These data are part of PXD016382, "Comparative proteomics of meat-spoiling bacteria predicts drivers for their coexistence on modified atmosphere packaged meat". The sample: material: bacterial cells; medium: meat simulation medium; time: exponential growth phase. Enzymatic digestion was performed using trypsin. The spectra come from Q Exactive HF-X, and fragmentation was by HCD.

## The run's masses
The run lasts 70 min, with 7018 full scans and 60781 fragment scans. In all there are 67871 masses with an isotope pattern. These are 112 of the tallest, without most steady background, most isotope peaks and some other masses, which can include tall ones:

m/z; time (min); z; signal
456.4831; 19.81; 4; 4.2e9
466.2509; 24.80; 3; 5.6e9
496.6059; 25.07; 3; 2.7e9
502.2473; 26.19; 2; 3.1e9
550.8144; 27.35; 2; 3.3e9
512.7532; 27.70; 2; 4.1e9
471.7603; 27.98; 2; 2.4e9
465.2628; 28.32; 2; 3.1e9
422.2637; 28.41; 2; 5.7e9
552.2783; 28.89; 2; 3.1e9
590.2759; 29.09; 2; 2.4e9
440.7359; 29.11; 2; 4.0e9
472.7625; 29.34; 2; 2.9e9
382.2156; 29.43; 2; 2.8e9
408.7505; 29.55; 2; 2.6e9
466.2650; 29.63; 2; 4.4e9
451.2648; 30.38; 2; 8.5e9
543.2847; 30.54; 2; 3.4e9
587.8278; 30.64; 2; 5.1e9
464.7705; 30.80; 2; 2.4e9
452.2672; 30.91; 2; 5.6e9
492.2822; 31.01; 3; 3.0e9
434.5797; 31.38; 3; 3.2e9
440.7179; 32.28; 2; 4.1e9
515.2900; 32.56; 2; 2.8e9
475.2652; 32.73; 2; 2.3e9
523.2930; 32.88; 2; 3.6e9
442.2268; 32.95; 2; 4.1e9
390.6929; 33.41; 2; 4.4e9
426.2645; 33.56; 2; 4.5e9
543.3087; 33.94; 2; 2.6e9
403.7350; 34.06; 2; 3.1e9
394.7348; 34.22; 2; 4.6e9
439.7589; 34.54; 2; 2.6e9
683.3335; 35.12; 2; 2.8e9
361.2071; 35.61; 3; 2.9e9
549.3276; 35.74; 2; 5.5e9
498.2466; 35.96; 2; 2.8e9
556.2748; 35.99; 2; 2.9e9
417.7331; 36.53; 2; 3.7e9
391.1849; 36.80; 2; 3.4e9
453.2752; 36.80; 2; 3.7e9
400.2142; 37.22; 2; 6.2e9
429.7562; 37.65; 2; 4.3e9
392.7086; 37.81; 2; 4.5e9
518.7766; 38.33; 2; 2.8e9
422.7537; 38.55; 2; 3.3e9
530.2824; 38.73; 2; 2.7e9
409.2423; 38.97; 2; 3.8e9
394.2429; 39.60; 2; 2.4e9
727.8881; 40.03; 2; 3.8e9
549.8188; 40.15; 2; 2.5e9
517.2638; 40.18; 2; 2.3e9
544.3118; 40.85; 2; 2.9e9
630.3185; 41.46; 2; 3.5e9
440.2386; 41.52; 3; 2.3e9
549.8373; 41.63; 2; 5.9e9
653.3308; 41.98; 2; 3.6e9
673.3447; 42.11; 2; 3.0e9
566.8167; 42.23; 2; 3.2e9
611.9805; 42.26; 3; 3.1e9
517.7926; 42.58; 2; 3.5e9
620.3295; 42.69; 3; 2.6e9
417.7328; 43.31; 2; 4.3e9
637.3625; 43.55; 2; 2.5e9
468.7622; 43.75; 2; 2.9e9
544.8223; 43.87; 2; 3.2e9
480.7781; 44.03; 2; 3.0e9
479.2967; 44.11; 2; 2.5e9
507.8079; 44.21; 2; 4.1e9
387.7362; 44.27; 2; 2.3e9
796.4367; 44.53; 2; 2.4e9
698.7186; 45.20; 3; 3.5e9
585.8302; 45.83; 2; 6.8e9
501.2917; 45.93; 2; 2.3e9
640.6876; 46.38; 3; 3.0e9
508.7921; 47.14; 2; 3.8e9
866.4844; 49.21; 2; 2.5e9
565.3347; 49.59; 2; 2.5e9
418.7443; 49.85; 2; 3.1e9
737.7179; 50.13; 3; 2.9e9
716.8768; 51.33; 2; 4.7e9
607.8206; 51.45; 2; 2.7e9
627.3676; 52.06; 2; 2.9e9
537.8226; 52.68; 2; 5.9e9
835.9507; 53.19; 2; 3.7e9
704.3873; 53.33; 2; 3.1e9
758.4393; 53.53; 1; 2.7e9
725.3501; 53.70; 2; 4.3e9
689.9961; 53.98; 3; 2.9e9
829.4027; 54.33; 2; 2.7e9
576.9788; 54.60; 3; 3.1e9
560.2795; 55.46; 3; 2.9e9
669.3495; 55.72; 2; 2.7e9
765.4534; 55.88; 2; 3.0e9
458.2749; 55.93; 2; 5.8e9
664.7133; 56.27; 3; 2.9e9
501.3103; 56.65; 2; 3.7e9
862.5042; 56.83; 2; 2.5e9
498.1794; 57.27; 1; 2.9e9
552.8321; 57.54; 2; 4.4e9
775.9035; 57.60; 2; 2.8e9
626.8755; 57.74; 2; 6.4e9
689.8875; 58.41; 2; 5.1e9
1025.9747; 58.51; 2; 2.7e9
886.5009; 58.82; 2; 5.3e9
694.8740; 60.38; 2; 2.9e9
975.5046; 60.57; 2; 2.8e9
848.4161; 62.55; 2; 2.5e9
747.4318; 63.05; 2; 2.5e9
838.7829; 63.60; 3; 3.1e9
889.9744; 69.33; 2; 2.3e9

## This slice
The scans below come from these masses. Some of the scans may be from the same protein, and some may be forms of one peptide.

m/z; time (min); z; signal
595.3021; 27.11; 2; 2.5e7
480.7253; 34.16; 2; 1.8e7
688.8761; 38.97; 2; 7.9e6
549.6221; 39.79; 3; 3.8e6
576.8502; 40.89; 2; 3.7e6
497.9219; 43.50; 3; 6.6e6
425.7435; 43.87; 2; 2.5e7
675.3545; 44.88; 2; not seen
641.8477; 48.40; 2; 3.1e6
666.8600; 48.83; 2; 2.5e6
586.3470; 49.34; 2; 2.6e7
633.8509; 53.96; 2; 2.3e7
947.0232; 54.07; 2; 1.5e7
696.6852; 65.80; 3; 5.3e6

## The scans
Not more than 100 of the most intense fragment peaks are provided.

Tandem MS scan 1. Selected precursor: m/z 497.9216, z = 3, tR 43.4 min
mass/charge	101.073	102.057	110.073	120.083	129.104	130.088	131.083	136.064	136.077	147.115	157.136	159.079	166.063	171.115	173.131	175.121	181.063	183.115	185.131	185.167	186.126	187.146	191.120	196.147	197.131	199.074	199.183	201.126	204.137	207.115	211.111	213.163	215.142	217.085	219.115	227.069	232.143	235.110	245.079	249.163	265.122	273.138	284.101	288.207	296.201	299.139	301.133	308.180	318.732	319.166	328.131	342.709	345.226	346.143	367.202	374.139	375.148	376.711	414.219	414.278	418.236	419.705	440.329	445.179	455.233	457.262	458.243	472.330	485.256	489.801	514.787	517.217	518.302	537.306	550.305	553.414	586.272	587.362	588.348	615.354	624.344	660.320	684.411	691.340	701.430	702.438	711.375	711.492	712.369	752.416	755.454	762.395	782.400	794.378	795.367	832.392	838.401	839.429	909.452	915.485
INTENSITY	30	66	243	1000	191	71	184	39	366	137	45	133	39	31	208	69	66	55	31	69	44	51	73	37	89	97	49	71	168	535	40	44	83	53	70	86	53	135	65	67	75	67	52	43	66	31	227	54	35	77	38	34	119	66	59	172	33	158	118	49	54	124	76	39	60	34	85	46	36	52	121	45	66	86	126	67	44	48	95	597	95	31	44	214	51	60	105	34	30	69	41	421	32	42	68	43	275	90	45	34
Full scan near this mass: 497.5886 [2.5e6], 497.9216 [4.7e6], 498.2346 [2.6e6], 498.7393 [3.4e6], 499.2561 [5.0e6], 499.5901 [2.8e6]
Ions assigned:
ion	m/z
y1	147.115
y2	204.137
y6	518.302
y7	615.354
y7 2+	308.180
y8	752.416
y8 2+	376.711
y9	915.485
y9 2+	458.243
y10 2+	514.787
y11 2+	550.305
b2	245.079
y1-H2O	129.104
y1-NH3	130.088
y2-H2O	186.126
b2-H2O	227.069
b3-H2O	374.139
b4-H2O	445.179
a1	102.057
a2	217.085
internal PGGS	299.139
internal LYH	414.219
internal ALYH	485.256
H immonium	110.073
F immonium	120.083
Y immonium	136.077
Likeliest peptide: EDFALYHPGGSIGK with an M+1 precursor - 0.99
Protein: KpsF/GutQ family sugar-phosphate isomerase (KII88_06150, A0AB35G057)

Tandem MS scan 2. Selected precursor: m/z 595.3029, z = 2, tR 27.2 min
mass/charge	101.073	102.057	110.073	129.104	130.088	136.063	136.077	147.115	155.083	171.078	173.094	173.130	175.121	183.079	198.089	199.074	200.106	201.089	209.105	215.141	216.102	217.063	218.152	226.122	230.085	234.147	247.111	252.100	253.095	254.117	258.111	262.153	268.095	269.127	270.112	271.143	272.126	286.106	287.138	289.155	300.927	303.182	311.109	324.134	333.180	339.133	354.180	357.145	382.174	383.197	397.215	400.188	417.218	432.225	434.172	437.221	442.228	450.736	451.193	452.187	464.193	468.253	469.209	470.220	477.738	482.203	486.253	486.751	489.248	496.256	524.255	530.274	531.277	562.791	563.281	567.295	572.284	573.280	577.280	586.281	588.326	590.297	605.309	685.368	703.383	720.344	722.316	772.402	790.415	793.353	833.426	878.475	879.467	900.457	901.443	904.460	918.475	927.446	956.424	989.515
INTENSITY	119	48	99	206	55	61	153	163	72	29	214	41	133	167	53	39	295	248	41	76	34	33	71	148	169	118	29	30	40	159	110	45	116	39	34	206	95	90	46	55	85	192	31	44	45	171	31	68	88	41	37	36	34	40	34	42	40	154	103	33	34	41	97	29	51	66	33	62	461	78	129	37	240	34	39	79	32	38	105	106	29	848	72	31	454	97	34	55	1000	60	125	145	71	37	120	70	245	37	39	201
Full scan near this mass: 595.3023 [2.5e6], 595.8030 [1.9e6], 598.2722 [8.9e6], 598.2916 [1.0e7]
Ions assigned:
ion	m/z
y1	175.121
y2	303.182
y3	432.225
y4	489.248
y5	590.297
y6	703.383
y7	790.415
y8	918.475
y9	989.515
b2	201.089
b3	272.126
b4	400.188
y5-H2O	572.284
y5-NH3 2+	287.138
y6-H2O	685.368
y7-H2O	772.402
y8-H2O	900.457
y8-NH3	901.443
y8-H2O 2+	450.736
y9-H2O 2+	486.253
y9-NH3 2+	486.751
b2-H2O	183.079
b3-H2O	254.117
b4-H2O	382.174
b5-H2O	469.209
a1	102.057
a2	173.094
internal QS-H2O	198.089
internal AQ	200.106
internal LT	215.141
internal QS	216.102
internal EQ	258.111
internal AAQ	271.143
Q immonium	101.073
Likeliest peptide: EAAQSLTGEQR - 0.99
Protein: Alanine racemase (alr, A0ABS7V112)

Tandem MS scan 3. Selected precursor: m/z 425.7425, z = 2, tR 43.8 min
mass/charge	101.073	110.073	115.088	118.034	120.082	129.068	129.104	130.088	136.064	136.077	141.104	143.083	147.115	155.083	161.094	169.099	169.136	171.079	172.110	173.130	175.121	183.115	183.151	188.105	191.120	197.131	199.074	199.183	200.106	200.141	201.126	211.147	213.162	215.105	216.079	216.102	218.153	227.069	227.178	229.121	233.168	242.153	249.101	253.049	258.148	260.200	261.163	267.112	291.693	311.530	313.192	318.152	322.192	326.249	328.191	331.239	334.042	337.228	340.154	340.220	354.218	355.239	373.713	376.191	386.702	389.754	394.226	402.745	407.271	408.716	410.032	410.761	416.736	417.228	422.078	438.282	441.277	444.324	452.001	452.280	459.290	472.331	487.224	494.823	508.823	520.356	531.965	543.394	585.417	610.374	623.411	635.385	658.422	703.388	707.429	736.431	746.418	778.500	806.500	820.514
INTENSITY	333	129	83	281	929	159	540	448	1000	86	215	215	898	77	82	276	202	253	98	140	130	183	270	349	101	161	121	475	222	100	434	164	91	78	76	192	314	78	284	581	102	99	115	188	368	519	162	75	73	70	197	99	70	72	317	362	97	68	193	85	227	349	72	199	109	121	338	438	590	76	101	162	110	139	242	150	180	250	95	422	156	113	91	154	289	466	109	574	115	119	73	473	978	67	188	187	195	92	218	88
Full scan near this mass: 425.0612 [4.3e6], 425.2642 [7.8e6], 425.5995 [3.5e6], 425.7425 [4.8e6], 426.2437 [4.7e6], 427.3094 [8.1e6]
Ions assigned:
ion	m/z
y1	147.115
y2	260.200
y3	407.271
y4	520.356
y5	635.385
y6	736.431
b2	216.102
y1-H2O	129.104
y1-NH3	130.088
b2-NH3	199.074
a2	188.105
prec-H2O 2+	416.736
prec-NH3 2+	417.228
internal DIF	376.191
F immonium	120.082
Likeliest peptide: NTDIFLK - 0.99
Protein: KpsF/GutQ family sugar-phosphate isomerase (KII88_06150, A0AB35G057)

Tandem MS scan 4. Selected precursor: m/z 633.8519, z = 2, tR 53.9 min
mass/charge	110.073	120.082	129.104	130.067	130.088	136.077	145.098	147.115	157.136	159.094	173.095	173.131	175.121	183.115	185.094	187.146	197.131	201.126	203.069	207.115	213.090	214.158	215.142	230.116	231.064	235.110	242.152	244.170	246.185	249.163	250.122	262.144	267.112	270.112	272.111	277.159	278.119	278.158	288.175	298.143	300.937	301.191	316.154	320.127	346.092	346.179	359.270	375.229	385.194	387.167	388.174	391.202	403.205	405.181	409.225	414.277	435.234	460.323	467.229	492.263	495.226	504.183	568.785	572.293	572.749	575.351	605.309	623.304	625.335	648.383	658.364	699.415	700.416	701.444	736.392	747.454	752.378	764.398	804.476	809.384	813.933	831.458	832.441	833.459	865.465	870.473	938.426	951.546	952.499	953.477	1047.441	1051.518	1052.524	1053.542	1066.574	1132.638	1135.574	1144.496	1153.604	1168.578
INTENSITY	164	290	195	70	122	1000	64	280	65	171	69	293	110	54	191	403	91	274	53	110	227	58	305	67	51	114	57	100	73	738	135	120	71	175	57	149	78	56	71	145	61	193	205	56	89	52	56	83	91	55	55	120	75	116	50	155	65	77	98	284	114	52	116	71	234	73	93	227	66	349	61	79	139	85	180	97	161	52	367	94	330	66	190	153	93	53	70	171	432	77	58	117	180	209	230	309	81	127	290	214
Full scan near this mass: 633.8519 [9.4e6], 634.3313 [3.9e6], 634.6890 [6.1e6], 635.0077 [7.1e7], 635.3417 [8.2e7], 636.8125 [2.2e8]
Ions assigned:
ion	m/z
y1	147.115
y2	246.185
y3	359.270
y4	460.323
y6	648.383
y7	747.454
y8	804.476
y9	951.546
y10	1066.574
y11	1153.604
b2	201.126
b3	316.154
y1-H2O	129.104
y1-NH3	130.088
b2-H2O	183.115
b3-H2O	298.143
a2	173.131
prec-NH3 2+	625.335
internal DFG	320.127
internal GMTL	403.205
F immonium	120.082
Likeliest peptide: ISDFGVGMTLVK - 0.99
Protein: KpsF/GutQ family sugar-phosphate isomerase (KII88_06150, A0AB35G057)

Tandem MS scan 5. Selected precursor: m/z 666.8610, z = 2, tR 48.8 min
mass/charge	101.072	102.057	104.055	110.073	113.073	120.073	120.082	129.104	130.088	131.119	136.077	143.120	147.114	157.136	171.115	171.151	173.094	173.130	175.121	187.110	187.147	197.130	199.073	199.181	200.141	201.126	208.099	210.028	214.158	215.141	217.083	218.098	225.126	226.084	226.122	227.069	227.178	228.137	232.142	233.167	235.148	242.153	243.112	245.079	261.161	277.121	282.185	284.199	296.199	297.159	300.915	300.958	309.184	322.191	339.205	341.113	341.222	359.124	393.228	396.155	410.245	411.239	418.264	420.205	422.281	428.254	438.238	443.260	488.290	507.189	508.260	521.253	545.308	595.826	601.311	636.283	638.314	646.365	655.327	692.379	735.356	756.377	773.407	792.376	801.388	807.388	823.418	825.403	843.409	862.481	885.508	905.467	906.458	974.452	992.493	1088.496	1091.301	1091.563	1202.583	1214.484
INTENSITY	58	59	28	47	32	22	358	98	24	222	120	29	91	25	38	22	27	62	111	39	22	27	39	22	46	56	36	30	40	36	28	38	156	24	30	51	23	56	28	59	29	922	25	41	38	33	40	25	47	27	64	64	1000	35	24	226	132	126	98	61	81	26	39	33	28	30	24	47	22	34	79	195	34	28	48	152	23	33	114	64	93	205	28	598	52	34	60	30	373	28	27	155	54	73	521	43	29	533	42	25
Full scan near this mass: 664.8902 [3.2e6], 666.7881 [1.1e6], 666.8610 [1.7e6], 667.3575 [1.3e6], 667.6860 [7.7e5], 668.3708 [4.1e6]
Ions assigned:
ion	m/z
y1	175.121
y2	232.142
y4	420.205
y5	521.253
y6	636.283
y7	735.356
y8	792.376
y9	905.467
y10	992.493
y11	1091.563
b2	242.153
b3	341.222
b4	428.254
y12-NH3	1202.583
y12-H2O 2+	601.311
b2-NH3	225.126
b4-H2O	410.245
a2	214.158
internal LG-CO	143.120
internal LG	171.115
internal SL-CO	173.130
internal VS	187.110
internal DT-H2O	199.073
internal QV-CO	200.141
internal SL	201.126
internal DT	217.083
internal QV	228.137
Q immonium	101.072
M immonium	104.055
Likeliest peptide: LQVSLGVDTGMGR - 0.99
Protein: Alanine racemase (alr, A0ABS7V112)

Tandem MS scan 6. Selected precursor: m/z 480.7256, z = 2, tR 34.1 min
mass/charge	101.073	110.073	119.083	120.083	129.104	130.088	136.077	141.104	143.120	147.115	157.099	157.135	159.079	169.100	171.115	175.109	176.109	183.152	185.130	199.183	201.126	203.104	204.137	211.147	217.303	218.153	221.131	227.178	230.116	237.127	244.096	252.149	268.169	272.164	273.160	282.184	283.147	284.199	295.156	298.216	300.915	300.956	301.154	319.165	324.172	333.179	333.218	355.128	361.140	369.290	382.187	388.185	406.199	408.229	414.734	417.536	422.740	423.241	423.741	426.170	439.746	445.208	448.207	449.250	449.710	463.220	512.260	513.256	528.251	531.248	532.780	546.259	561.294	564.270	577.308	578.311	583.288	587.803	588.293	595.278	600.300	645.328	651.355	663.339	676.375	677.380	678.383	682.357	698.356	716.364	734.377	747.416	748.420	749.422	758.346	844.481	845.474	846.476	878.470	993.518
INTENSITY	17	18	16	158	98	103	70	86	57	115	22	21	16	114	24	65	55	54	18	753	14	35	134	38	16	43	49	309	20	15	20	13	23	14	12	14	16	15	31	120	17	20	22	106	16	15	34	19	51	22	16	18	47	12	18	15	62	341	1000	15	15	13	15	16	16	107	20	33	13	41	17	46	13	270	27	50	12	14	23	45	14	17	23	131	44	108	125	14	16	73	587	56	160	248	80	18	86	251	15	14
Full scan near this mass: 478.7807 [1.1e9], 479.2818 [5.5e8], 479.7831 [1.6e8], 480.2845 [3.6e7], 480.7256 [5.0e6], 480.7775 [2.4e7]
Ions assigned:
ion	m/z
y1	147.115
y2	218.153
y3	333.179
y4	448.207
y5	595.278
y6	758.346
b2	203.104
y1-H2O	129.104
y1-NH3	130.088
y2-NH3	201.126
a2	175.109
F immonium	120.083
Y immonium	136.077
Likeliest peptide: TTYFDDAK - 0.90
Protein: KpsF/GutQ family sugar-phosphate isomerase (KII88_06150, A0AB35G057)

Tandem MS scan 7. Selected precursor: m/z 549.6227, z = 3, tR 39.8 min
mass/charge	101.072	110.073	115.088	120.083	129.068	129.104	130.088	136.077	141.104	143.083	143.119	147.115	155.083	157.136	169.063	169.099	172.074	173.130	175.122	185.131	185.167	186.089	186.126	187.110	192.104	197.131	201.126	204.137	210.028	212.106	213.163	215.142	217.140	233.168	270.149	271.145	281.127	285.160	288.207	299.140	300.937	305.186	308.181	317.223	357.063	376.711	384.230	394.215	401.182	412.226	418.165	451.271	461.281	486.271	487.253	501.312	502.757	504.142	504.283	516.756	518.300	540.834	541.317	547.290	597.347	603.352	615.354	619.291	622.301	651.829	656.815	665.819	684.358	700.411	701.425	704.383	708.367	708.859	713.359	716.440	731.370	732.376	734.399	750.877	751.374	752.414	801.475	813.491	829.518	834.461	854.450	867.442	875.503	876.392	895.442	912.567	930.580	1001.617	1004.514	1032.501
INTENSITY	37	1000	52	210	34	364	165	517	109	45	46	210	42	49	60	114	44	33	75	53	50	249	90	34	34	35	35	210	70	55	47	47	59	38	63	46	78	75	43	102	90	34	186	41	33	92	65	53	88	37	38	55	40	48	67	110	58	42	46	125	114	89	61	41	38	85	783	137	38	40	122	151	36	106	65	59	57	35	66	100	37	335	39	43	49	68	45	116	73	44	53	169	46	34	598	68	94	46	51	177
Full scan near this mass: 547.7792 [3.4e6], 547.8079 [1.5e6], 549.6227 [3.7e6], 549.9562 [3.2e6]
Ions assigned:
ion	m/z
y1	147.115
y2	204.137
y3	317.223
y5	461.281
y6	518.300
y7	615.354
y7 2+	308.181
y8	752.414
y8 2+	376.711
b3	401.182
b5	619.291
b6	732.376
b7	895.442
b8	1032.501
b8 2+	516.756
b11 2+	622.301
b12 2+	665.819
b14 2+	750.877
y1-H2O	129.104
y1-NH3	130.088
y2-H2O	186.126
y2-NH3	187.110
y7-H2O	597.347
y8-H2O	734.399
b12-H2O 2+	656.815
b13-H2O 2+	713.359
a6	704.383
a7	867.442
a8	1004.514
internal PG	155.083
internal AL-CO	157.136
internal SI-CO	173.130
internal AL	185.131
internal SI	201.126
internal PGG	212.106
internal PGGS	299.140
internal PGGSI	412.226
H immonium	110.073
F immonium	120.083
Y immonium	136.077
b14 2+ iso1	751.374
Likeliest peptide: REDFALYHPGGSIGK - 0.99
Protein: KpsF/GutQ family sugar-phosphate isomerase (KII88_06150, A0AB35G057)

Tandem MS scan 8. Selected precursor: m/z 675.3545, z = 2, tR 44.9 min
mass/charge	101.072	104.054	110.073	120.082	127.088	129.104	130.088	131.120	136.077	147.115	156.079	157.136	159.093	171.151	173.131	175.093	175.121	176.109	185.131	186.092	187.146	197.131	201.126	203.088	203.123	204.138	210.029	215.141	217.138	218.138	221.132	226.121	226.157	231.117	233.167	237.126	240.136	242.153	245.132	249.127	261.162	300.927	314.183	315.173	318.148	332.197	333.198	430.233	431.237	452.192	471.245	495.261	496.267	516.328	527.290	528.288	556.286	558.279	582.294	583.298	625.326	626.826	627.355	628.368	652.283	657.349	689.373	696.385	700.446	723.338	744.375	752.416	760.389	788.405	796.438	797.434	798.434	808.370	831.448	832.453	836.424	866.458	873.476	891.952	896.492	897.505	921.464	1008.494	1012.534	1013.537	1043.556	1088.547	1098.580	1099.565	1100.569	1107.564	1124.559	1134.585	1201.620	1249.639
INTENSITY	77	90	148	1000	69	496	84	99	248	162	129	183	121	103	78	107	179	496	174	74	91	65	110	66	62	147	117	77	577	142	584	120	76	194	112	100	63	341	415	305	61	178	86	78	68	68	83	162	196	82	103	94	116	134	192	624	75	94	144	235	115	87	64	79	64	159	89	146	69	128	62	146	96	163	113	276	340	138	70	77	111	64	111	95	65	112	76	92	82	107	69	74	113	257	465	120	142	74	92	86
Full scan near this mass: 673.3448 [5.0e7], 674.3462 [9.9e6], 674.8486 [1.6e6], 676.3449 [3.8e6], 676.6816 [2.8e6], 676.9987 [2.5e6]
Ions assigned:
ion	m/z
y1	175.121
y6	652.283
y8	808.370
y9	921.464
y10	1008.494
y11	1107.564
b2	242.153
y8-CH4SO	744.375
b9-NH3	896.492
b11-H2O	1099.565
b11-NH3	1100.569
Q immonium	101.072
M immonium	104.054
Likeliest peptide: LQVSLGVDTGM(+15.99)GR with an M+1 precursor - 0.55
Protein: Alanine racemase (alr, A0ABS7V112), if the peptide is right

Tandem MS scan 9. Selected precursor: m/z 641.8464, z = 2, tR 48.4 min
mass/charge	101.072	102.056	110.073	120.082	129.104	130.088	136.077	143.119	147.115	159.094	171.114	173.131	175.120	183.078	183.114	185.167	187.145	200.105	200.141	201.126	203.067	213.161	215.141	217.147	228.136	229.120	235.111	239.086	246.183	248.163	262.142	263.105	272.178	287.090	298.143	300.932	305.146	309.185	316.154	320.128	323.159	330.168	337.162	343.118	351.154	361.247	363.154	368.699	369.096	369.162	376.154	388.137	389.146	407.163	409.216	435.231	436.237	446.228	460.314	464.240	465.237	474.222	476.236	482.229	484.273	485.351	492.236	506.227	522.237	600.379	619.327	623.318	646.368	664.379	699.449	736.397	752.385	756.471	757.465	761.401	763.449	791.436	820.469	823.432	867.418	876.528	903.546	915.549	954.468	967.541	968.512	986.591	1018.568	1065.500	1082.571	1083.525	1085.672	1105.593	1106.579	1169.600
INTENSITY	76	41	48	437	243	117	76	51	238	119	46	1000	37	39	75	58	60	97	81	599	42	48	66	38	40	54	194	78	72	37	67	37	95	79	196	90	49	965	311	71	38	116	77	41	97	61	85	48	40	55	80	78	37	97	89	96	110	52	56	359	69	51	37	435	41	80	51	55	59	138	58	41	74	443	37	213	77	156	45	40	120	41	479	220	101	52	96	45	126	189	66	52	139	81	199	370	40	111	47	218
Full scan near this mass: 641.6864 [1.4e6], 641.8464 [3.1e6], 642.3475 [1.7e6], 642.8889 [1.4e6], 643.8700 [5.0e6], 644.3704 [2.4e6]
Compared with scan 4, the neutral mass is about 15.99 Da heavier. Recurring here: that scan's b2, b3, y1, y2 and y4. Moved by the same mass: scan 4's y6 to 664.379, y7 to 763.449, y8 to 820.469, y9 to 967.541, y10 to 1082.571.
Ions assigned:
ion	m/z
y1	147.115
y2	246.183
y4	460.314
y6	664.379
y7	763.449
y8	820.469
y9	967.541
y9 2+	484.273
y10	1082.571
y11	1169.600
b2	201.126
b3	316.154
y1-H2O	129.104
y1-NH3	130.088
y6-CH4SO	600.379
y6-H2O	646.368
y7-CH4SO	699.449
y8-CH4SO	756.471
y9-CH4SO	903.546
y10-CH4SO	1018.568
b2-H2O	183.114
b3-H2O	298.143
a2	173.131
internal DFG	320.128
internal SDFG	407.163
F immonium	120.082
Likeliest peptide: ISDFGVGM(+15.99)TLVK - 0.99
Protein: KpsF/GutQ family sugar-phosphate isomerase (KII88_06150, A0AB35G057)

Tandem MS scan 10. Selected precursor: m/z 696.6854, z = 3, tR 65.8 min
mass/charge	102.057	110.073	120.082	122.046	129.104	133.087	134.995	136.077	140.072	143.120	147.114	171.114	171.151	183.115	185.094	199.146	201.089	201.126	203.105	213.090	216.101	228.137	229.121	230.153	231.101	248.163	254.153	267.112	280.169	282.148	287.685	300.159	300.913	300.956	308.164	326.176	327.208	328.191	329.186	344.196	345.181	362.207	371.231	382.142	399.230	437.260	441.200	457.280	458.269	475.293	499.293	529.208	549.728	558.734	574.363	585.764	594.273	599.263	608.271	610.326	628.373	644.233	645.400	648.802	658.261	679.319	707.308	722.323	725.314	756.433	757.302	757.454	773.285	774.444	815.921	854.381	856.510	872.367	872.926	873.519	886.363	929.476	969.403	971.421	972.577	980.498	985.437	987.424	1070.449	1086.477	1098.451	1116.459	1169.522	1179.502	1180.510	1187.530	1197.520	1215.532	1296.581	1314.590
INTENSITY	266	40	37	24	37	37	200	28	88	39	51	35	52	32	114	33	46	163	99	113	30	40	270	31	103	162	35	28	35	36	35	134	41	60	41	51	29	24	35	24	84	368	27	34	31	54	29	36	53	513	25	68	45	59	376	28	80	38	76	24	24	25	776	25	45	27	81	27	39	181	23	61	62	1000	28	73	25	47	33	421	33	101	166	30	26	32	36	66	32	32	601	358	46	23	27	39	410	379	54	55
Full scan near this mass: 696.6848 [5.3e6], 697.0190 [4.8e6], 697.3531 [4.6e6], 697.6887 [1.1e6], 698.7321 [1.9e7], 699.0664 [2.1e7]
Ions assigned:
ion	m/z
y1	147.114
y2	248.163
y3	362.207
y4	475.293
y5	574.363
y5 2+	287.685
y6	645.400
y7	774.444
y8	873.519
y8 2+	437.260
y9	972.577
y15 2+	872.926
y16 2+	929.476
b2	231.101
b6	725.314
b8	987.424
b9	1116.459
b9 2+	558.734
b10	1215.532
b10 2+	608.271
b11	1314.590
b12 2+	722.323
y1-H2O	129.104
y2-H2O	230.153
y3-H2O	344.196
y3-NH3	345.181
y4-H2O	457.280
y4-NH3	458.269
y6-NH3	628.373
y7-H2O	756.433
b2-H2O	213.090
b3-H2O	326.176
b4-H2O	441.200
b6-H2O	707.308
b7-H2O	854.381
b8-H2O	969.403
b9-H2O	1098.451
b9-H2O 2+	549.728
b10-H2O	1197.520
b10-H2O 2+	599.263
b11-H2O	1296.581
b11-H2O 2+	648.802
a1	102.057
a2	203.105
a10	1187.530
internal AV-CO	143.120
internal AV	171.114
internal VV-CO	171.151
internal VV	199.146
internal EA	201.089
internal LD-CO	201.126
internal NT	216.101
internal LN	228.137
internal LD	229.121
internal EH	267.112
internal VEA-H2O	282.148
internal VEA	300.159
internal VLN	327.208
internal EVV	328.191
internal LNT	329.186
internal DEH	382.142
internal VVEA	399.230
internal DEHF	529.208
H immonium	110.073
F immonium	120.082
Likeliest peptide: ETLDEHFDEVVEAVLNTK - 0.99
Protein: KpsF/GutQ family sugar-phosphate isomerase (KII88_06150, A0AB35G057)

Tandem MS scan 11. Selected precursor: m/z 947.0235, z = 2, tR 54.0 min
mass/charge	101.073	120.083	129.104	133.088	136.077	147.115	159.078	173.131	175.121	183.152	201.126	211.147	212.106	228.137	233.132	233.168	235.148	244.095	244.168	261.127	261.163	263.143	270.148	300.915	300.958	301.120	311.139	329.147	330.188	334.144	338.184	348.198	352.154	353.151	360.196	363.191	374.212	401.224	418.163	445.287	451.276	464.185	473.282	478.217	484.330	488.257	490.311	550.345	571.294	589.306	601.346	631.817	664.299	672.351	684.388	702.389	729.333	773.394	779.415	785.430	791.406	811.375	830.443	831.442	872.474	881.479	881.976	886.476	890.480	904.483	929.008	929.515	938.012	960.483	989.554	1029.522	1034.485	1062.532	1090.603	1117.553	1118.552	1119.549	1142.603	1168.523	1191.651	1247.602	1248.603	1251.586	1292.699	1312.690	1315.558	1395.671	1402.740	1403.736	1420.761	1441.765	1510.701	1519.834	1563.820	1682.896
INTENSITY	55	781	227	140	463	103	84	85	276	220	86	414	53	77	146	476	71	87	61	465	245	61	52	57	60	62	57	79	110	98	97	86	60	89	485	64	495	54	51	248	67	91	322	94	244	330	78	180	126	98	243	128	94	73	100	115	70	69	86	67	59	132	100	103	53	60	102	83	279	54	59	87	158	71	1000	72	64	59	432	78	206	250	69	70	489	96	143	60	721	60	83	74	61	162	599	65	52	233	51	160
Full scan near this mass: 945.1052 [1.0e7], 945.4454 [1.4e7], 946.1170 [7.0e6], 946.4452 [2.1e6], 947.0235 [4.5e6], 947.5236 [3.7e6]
Ions assigned:
ion	m/z
y1	175.121
y2	338.184
y3	451.276
y4	550.345
y6	779.415
y8	989.554
y9	1090.603
y10	1191.651
y11	1292.699
y12	1420.761
y13	1519.834
y14	1682.896
y15 2+	890.480
b2	211.147
b3	374.212
b4	473.282
b5	601.346
b6	702.389
b8	904.483
y12-H2O	1402.740
y12-NH3	1403.736
y15-H2O 2+	881.479
b7-H2O	785.430
b8-H2O	886.476
a2	183.152
a4	445.287
prec-H2O 2+	938.012
internal VQ	228.137
internal PY-CO	233.132
internal YV-CO	235.148
internal PY	261.127
internal YV	263.143
internal NDV	329.147
internal PYV	360.196
internal PYVQ	488.257
internal PYVQT	589.306
Q immonium	101.073
Y immonium	136.077
y15-H2O 2+ iso1	881.976
Likeliest peptide: IPYVQTTTPINDVIYR - 0.99
Protein: KpsF/GutQ family sugar-phosphate isomerase (KII88_06150, A0AB35G057)

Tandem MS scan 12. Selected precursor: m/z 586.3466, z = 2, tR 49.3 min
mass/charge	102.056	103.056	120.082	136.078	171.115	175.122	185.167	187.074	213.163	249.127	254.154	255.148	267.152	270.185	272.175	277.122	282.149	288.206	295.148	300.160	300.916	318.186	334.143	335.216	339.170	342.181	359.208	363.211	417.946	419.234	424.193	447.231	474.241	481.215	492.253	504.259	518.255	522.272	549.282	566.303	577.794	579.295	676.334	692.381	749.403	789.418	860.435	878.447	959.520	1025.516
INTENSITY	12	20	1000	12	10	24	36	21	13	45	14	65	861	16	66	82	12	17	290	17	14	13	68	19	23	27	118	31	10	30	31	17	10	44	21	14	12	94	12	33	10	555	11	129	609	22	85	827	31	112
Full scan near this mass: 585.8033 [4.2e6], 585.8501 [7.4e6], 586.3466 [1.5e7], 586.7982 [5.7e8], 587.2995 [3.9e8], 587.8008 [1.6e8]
Ions assigned:
ion	m/z
y1	175.122
y2	288.206
y6	676.334
y7	789.418
y9	959.520
b2	213.163
b3	270.185
a2	185.167
Likeliest peptide: VIGIITDGDIR - 0.90
Protein: KpsF/GutQ family sugar-phosphate isomerase (KII88_06150, A0AB35G057)
Probably mixed in: FFEGLGYSPR/2 at m/z 586.80, with y2 272.175, b2 295.148, y3 359.208, b3 424.193, b4 481.215, y4 522.272, y5 579.295, y6 692.381, y7 749.403, y8 878.447, y9 1025.516

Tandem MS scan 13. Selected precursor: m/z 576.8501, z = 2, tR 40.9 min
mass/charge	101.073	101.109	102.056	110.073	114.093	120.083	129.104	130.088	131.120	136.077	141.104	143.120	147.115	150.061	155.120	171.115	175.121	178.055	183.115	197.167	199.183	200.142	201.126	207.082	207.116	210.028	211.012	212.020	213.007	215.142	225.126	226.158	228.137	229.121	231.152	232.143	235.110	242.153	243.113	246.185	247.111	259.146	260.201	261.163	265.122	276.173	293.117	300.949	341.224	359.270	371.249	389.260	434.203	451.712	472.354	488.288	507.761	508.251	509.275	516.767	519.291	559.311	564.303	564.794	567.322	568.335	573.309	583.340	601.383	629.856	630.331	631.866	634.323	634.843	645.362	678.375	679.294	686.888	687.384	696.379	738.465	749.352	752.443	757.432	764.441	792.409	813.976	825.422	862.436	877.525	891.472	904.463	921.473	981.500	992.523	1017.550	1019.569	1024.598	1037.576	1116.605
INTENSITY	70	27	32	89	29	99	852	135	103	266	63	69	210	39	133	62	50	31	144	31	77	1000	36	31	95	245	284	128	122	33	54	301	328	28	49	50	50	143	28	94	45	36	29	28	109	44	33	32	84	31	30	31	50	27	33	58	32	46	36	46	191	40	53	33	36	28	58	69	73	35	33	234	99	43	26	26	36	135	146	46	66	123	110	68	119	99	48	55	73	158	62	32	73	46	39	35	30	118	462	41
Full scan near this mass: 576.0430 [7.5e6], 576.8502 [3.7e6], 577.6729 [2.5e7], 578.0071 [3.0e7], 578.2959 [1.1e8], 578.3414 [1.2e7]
Ions assigned:
ion	m/z
y1	147.115
y2	246.185
y4	488.288
y6	764.441
y7	877.525
y8	1024.598
b2	276.173
b3	389.260
y1-H2O	129.104
y1-NH3	130.088
b2-NH3	259.146
b3-H2O	371.249
a1	101.109
prec-NH3 2+	568.335
Q immonium	101.073
F immonium	120.083
Y immonium	136.077
Likeliest peptide: KFLYINQVK - 0.90
Protein: KpsF/GutQ family sugar-phosphate isomerase (KII88_06150, A0AB35G057)

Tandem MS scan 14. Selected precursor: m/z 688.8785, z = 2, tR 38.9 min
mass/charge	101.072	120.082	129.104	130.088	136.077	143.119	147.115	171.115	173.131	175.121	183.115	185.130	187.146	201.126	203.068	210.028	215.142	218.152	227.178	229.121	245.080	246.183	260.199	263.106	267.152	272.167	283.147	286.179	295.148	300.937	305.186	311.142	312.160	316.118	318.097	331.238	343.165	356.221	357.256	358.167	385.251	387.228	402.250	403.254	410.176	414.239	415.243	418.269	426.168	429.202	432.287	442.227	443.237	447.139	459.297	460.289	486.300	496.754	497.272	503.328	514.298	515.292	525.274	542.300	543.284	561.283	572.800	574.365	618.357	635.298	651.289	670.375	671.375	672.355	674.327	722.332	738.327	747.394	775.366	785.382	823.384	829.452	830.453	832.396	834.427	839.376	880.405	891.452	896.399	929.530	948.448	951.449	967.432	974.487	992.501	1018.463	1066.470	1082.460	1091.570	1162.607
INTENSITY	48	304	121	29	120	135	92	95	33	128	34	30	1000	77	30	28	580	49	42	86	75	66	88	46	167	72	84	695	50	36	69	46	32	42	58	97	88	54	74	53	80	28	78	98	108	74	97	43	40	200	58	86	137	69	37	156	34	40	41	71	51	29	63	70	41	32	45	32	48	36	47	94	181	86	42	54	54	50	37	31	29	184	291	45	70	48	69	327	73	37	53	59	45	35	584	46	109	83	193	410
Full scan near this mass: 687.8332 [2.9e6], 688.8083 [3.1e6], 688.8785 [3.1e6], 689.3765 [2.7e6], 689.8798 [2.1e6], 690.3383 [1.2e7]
Ions assigned:
ion	m/z
y1	147.115
y2	218.152
y3	331.238
y4	432.287
y5	503.328
y6	618.357
y7	747.394
y8	834.427
y9	891.452
y10	992.501
y10 2+	496.754
y11	1091.570
y12	1162.607
b2	215.142
b3	286.179
b4	385.251
b5	486.300
y1-H2O	129.104
y1-NH3	130.088
y2-NH3	201.126
y10-H2O	974.487
y12-H2O 2+	572.800
a2	187.146
a4	357.256
internal AV-CO	143.119
internal AV	171.115
internal IA	185.130
internal ED	245.080
internal EDA	316.118
Likeliest peptide: TIAVTGSEDATLAK - 0.99
Protein: KpsF/GutQ family sugar-phosphate isomerase (KII88_06150, A0AB35G057)
Probably mixed in: FFDAGTSGGM(+15.99)SGAR/2 at m/z 688.81, with y1 175.121, b2 295.148, b3 410.176, y8 738.327, y9 839.376, y10 896.399, y11 967.432, y12 1082.460

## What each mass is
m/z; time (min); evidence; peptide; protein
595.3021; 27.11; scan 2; EAAQSLTGEQR; alr
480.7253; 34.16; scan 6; TTYFDDAK; KpsF/GutQ family sugar-phosphate isomerase (A0AB35G057)
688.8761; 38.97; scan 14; TIAVTGSEDATLAK; KpsF/GutQ family sugar-phosphate isomerase (A0AB35G057)
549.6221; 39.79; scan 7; REDFALYHPGGSIGK; KpsF/GutQ family sugar-phosphate isomerase (A0AB35G057)
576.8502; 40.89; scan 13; KFLYINQVK; KpsF/GutQ family sugar-phosphate isomerase (A0AB35G057)
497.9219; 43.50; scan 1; EDFALYHPGGSIGK with an M+1 precursor; KpsF/GutQ family sugar-phosphate isomerase (A0AB35G057)
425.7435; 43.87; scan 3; NTDIFLK; KpsF/GutQ family sugar-phosphate isomerase (A0AB35G057)
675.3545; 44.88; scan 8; LQVSLGVDTGM(+15.99)GR with an M+1 precursor (uncertain); alr, if the peptide is right
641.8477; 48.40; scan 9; ISDFGVGM(+15.99)TLVK; KpsF/GutQ family sugar-phosphate isomerase (A0AB35G057)
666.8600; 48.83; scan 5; LQVSLGVDTGMGR; alr
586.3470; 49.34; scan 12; VIGIITDGDIR; KpsF/GutQ family sugar-phosphate isomerase (A0AB35G057)
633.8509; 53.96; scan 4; ISDFGVGMTLVK; KpsF/GutQ family sugar-phosphate isomerase (A0AB35G057)
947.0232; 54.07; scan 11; IPYVQTTTPINDVIYR; KpsF/GutQ family sugar-phosphate isomerase (A0AB35G057)
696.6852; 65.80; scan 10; ETLDEHFDEVVEAVLNTK; KpsF/GutQ family sugar-phosphate isomerase (A0AB35G057)

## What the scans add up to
- Scans 1, 3, 4, 6, 7, 9, 10, 11, 12, 13 and 14: 10 peptides of KpsF/GutQ family sugar-phosphate isomerase (KII88_06150, A0AB35G057). These scans cover residues 2-9, 24-41, 121-141, 181-195, 209-236, 242-252 and 254-262 of its 318 residues.
- Scans 2 and 5: 2 peptides of Alanine racemase (alr, A0ABS7V112). These scans cover residues 113-136 of its 370 residues. Scan 8 may belong here too.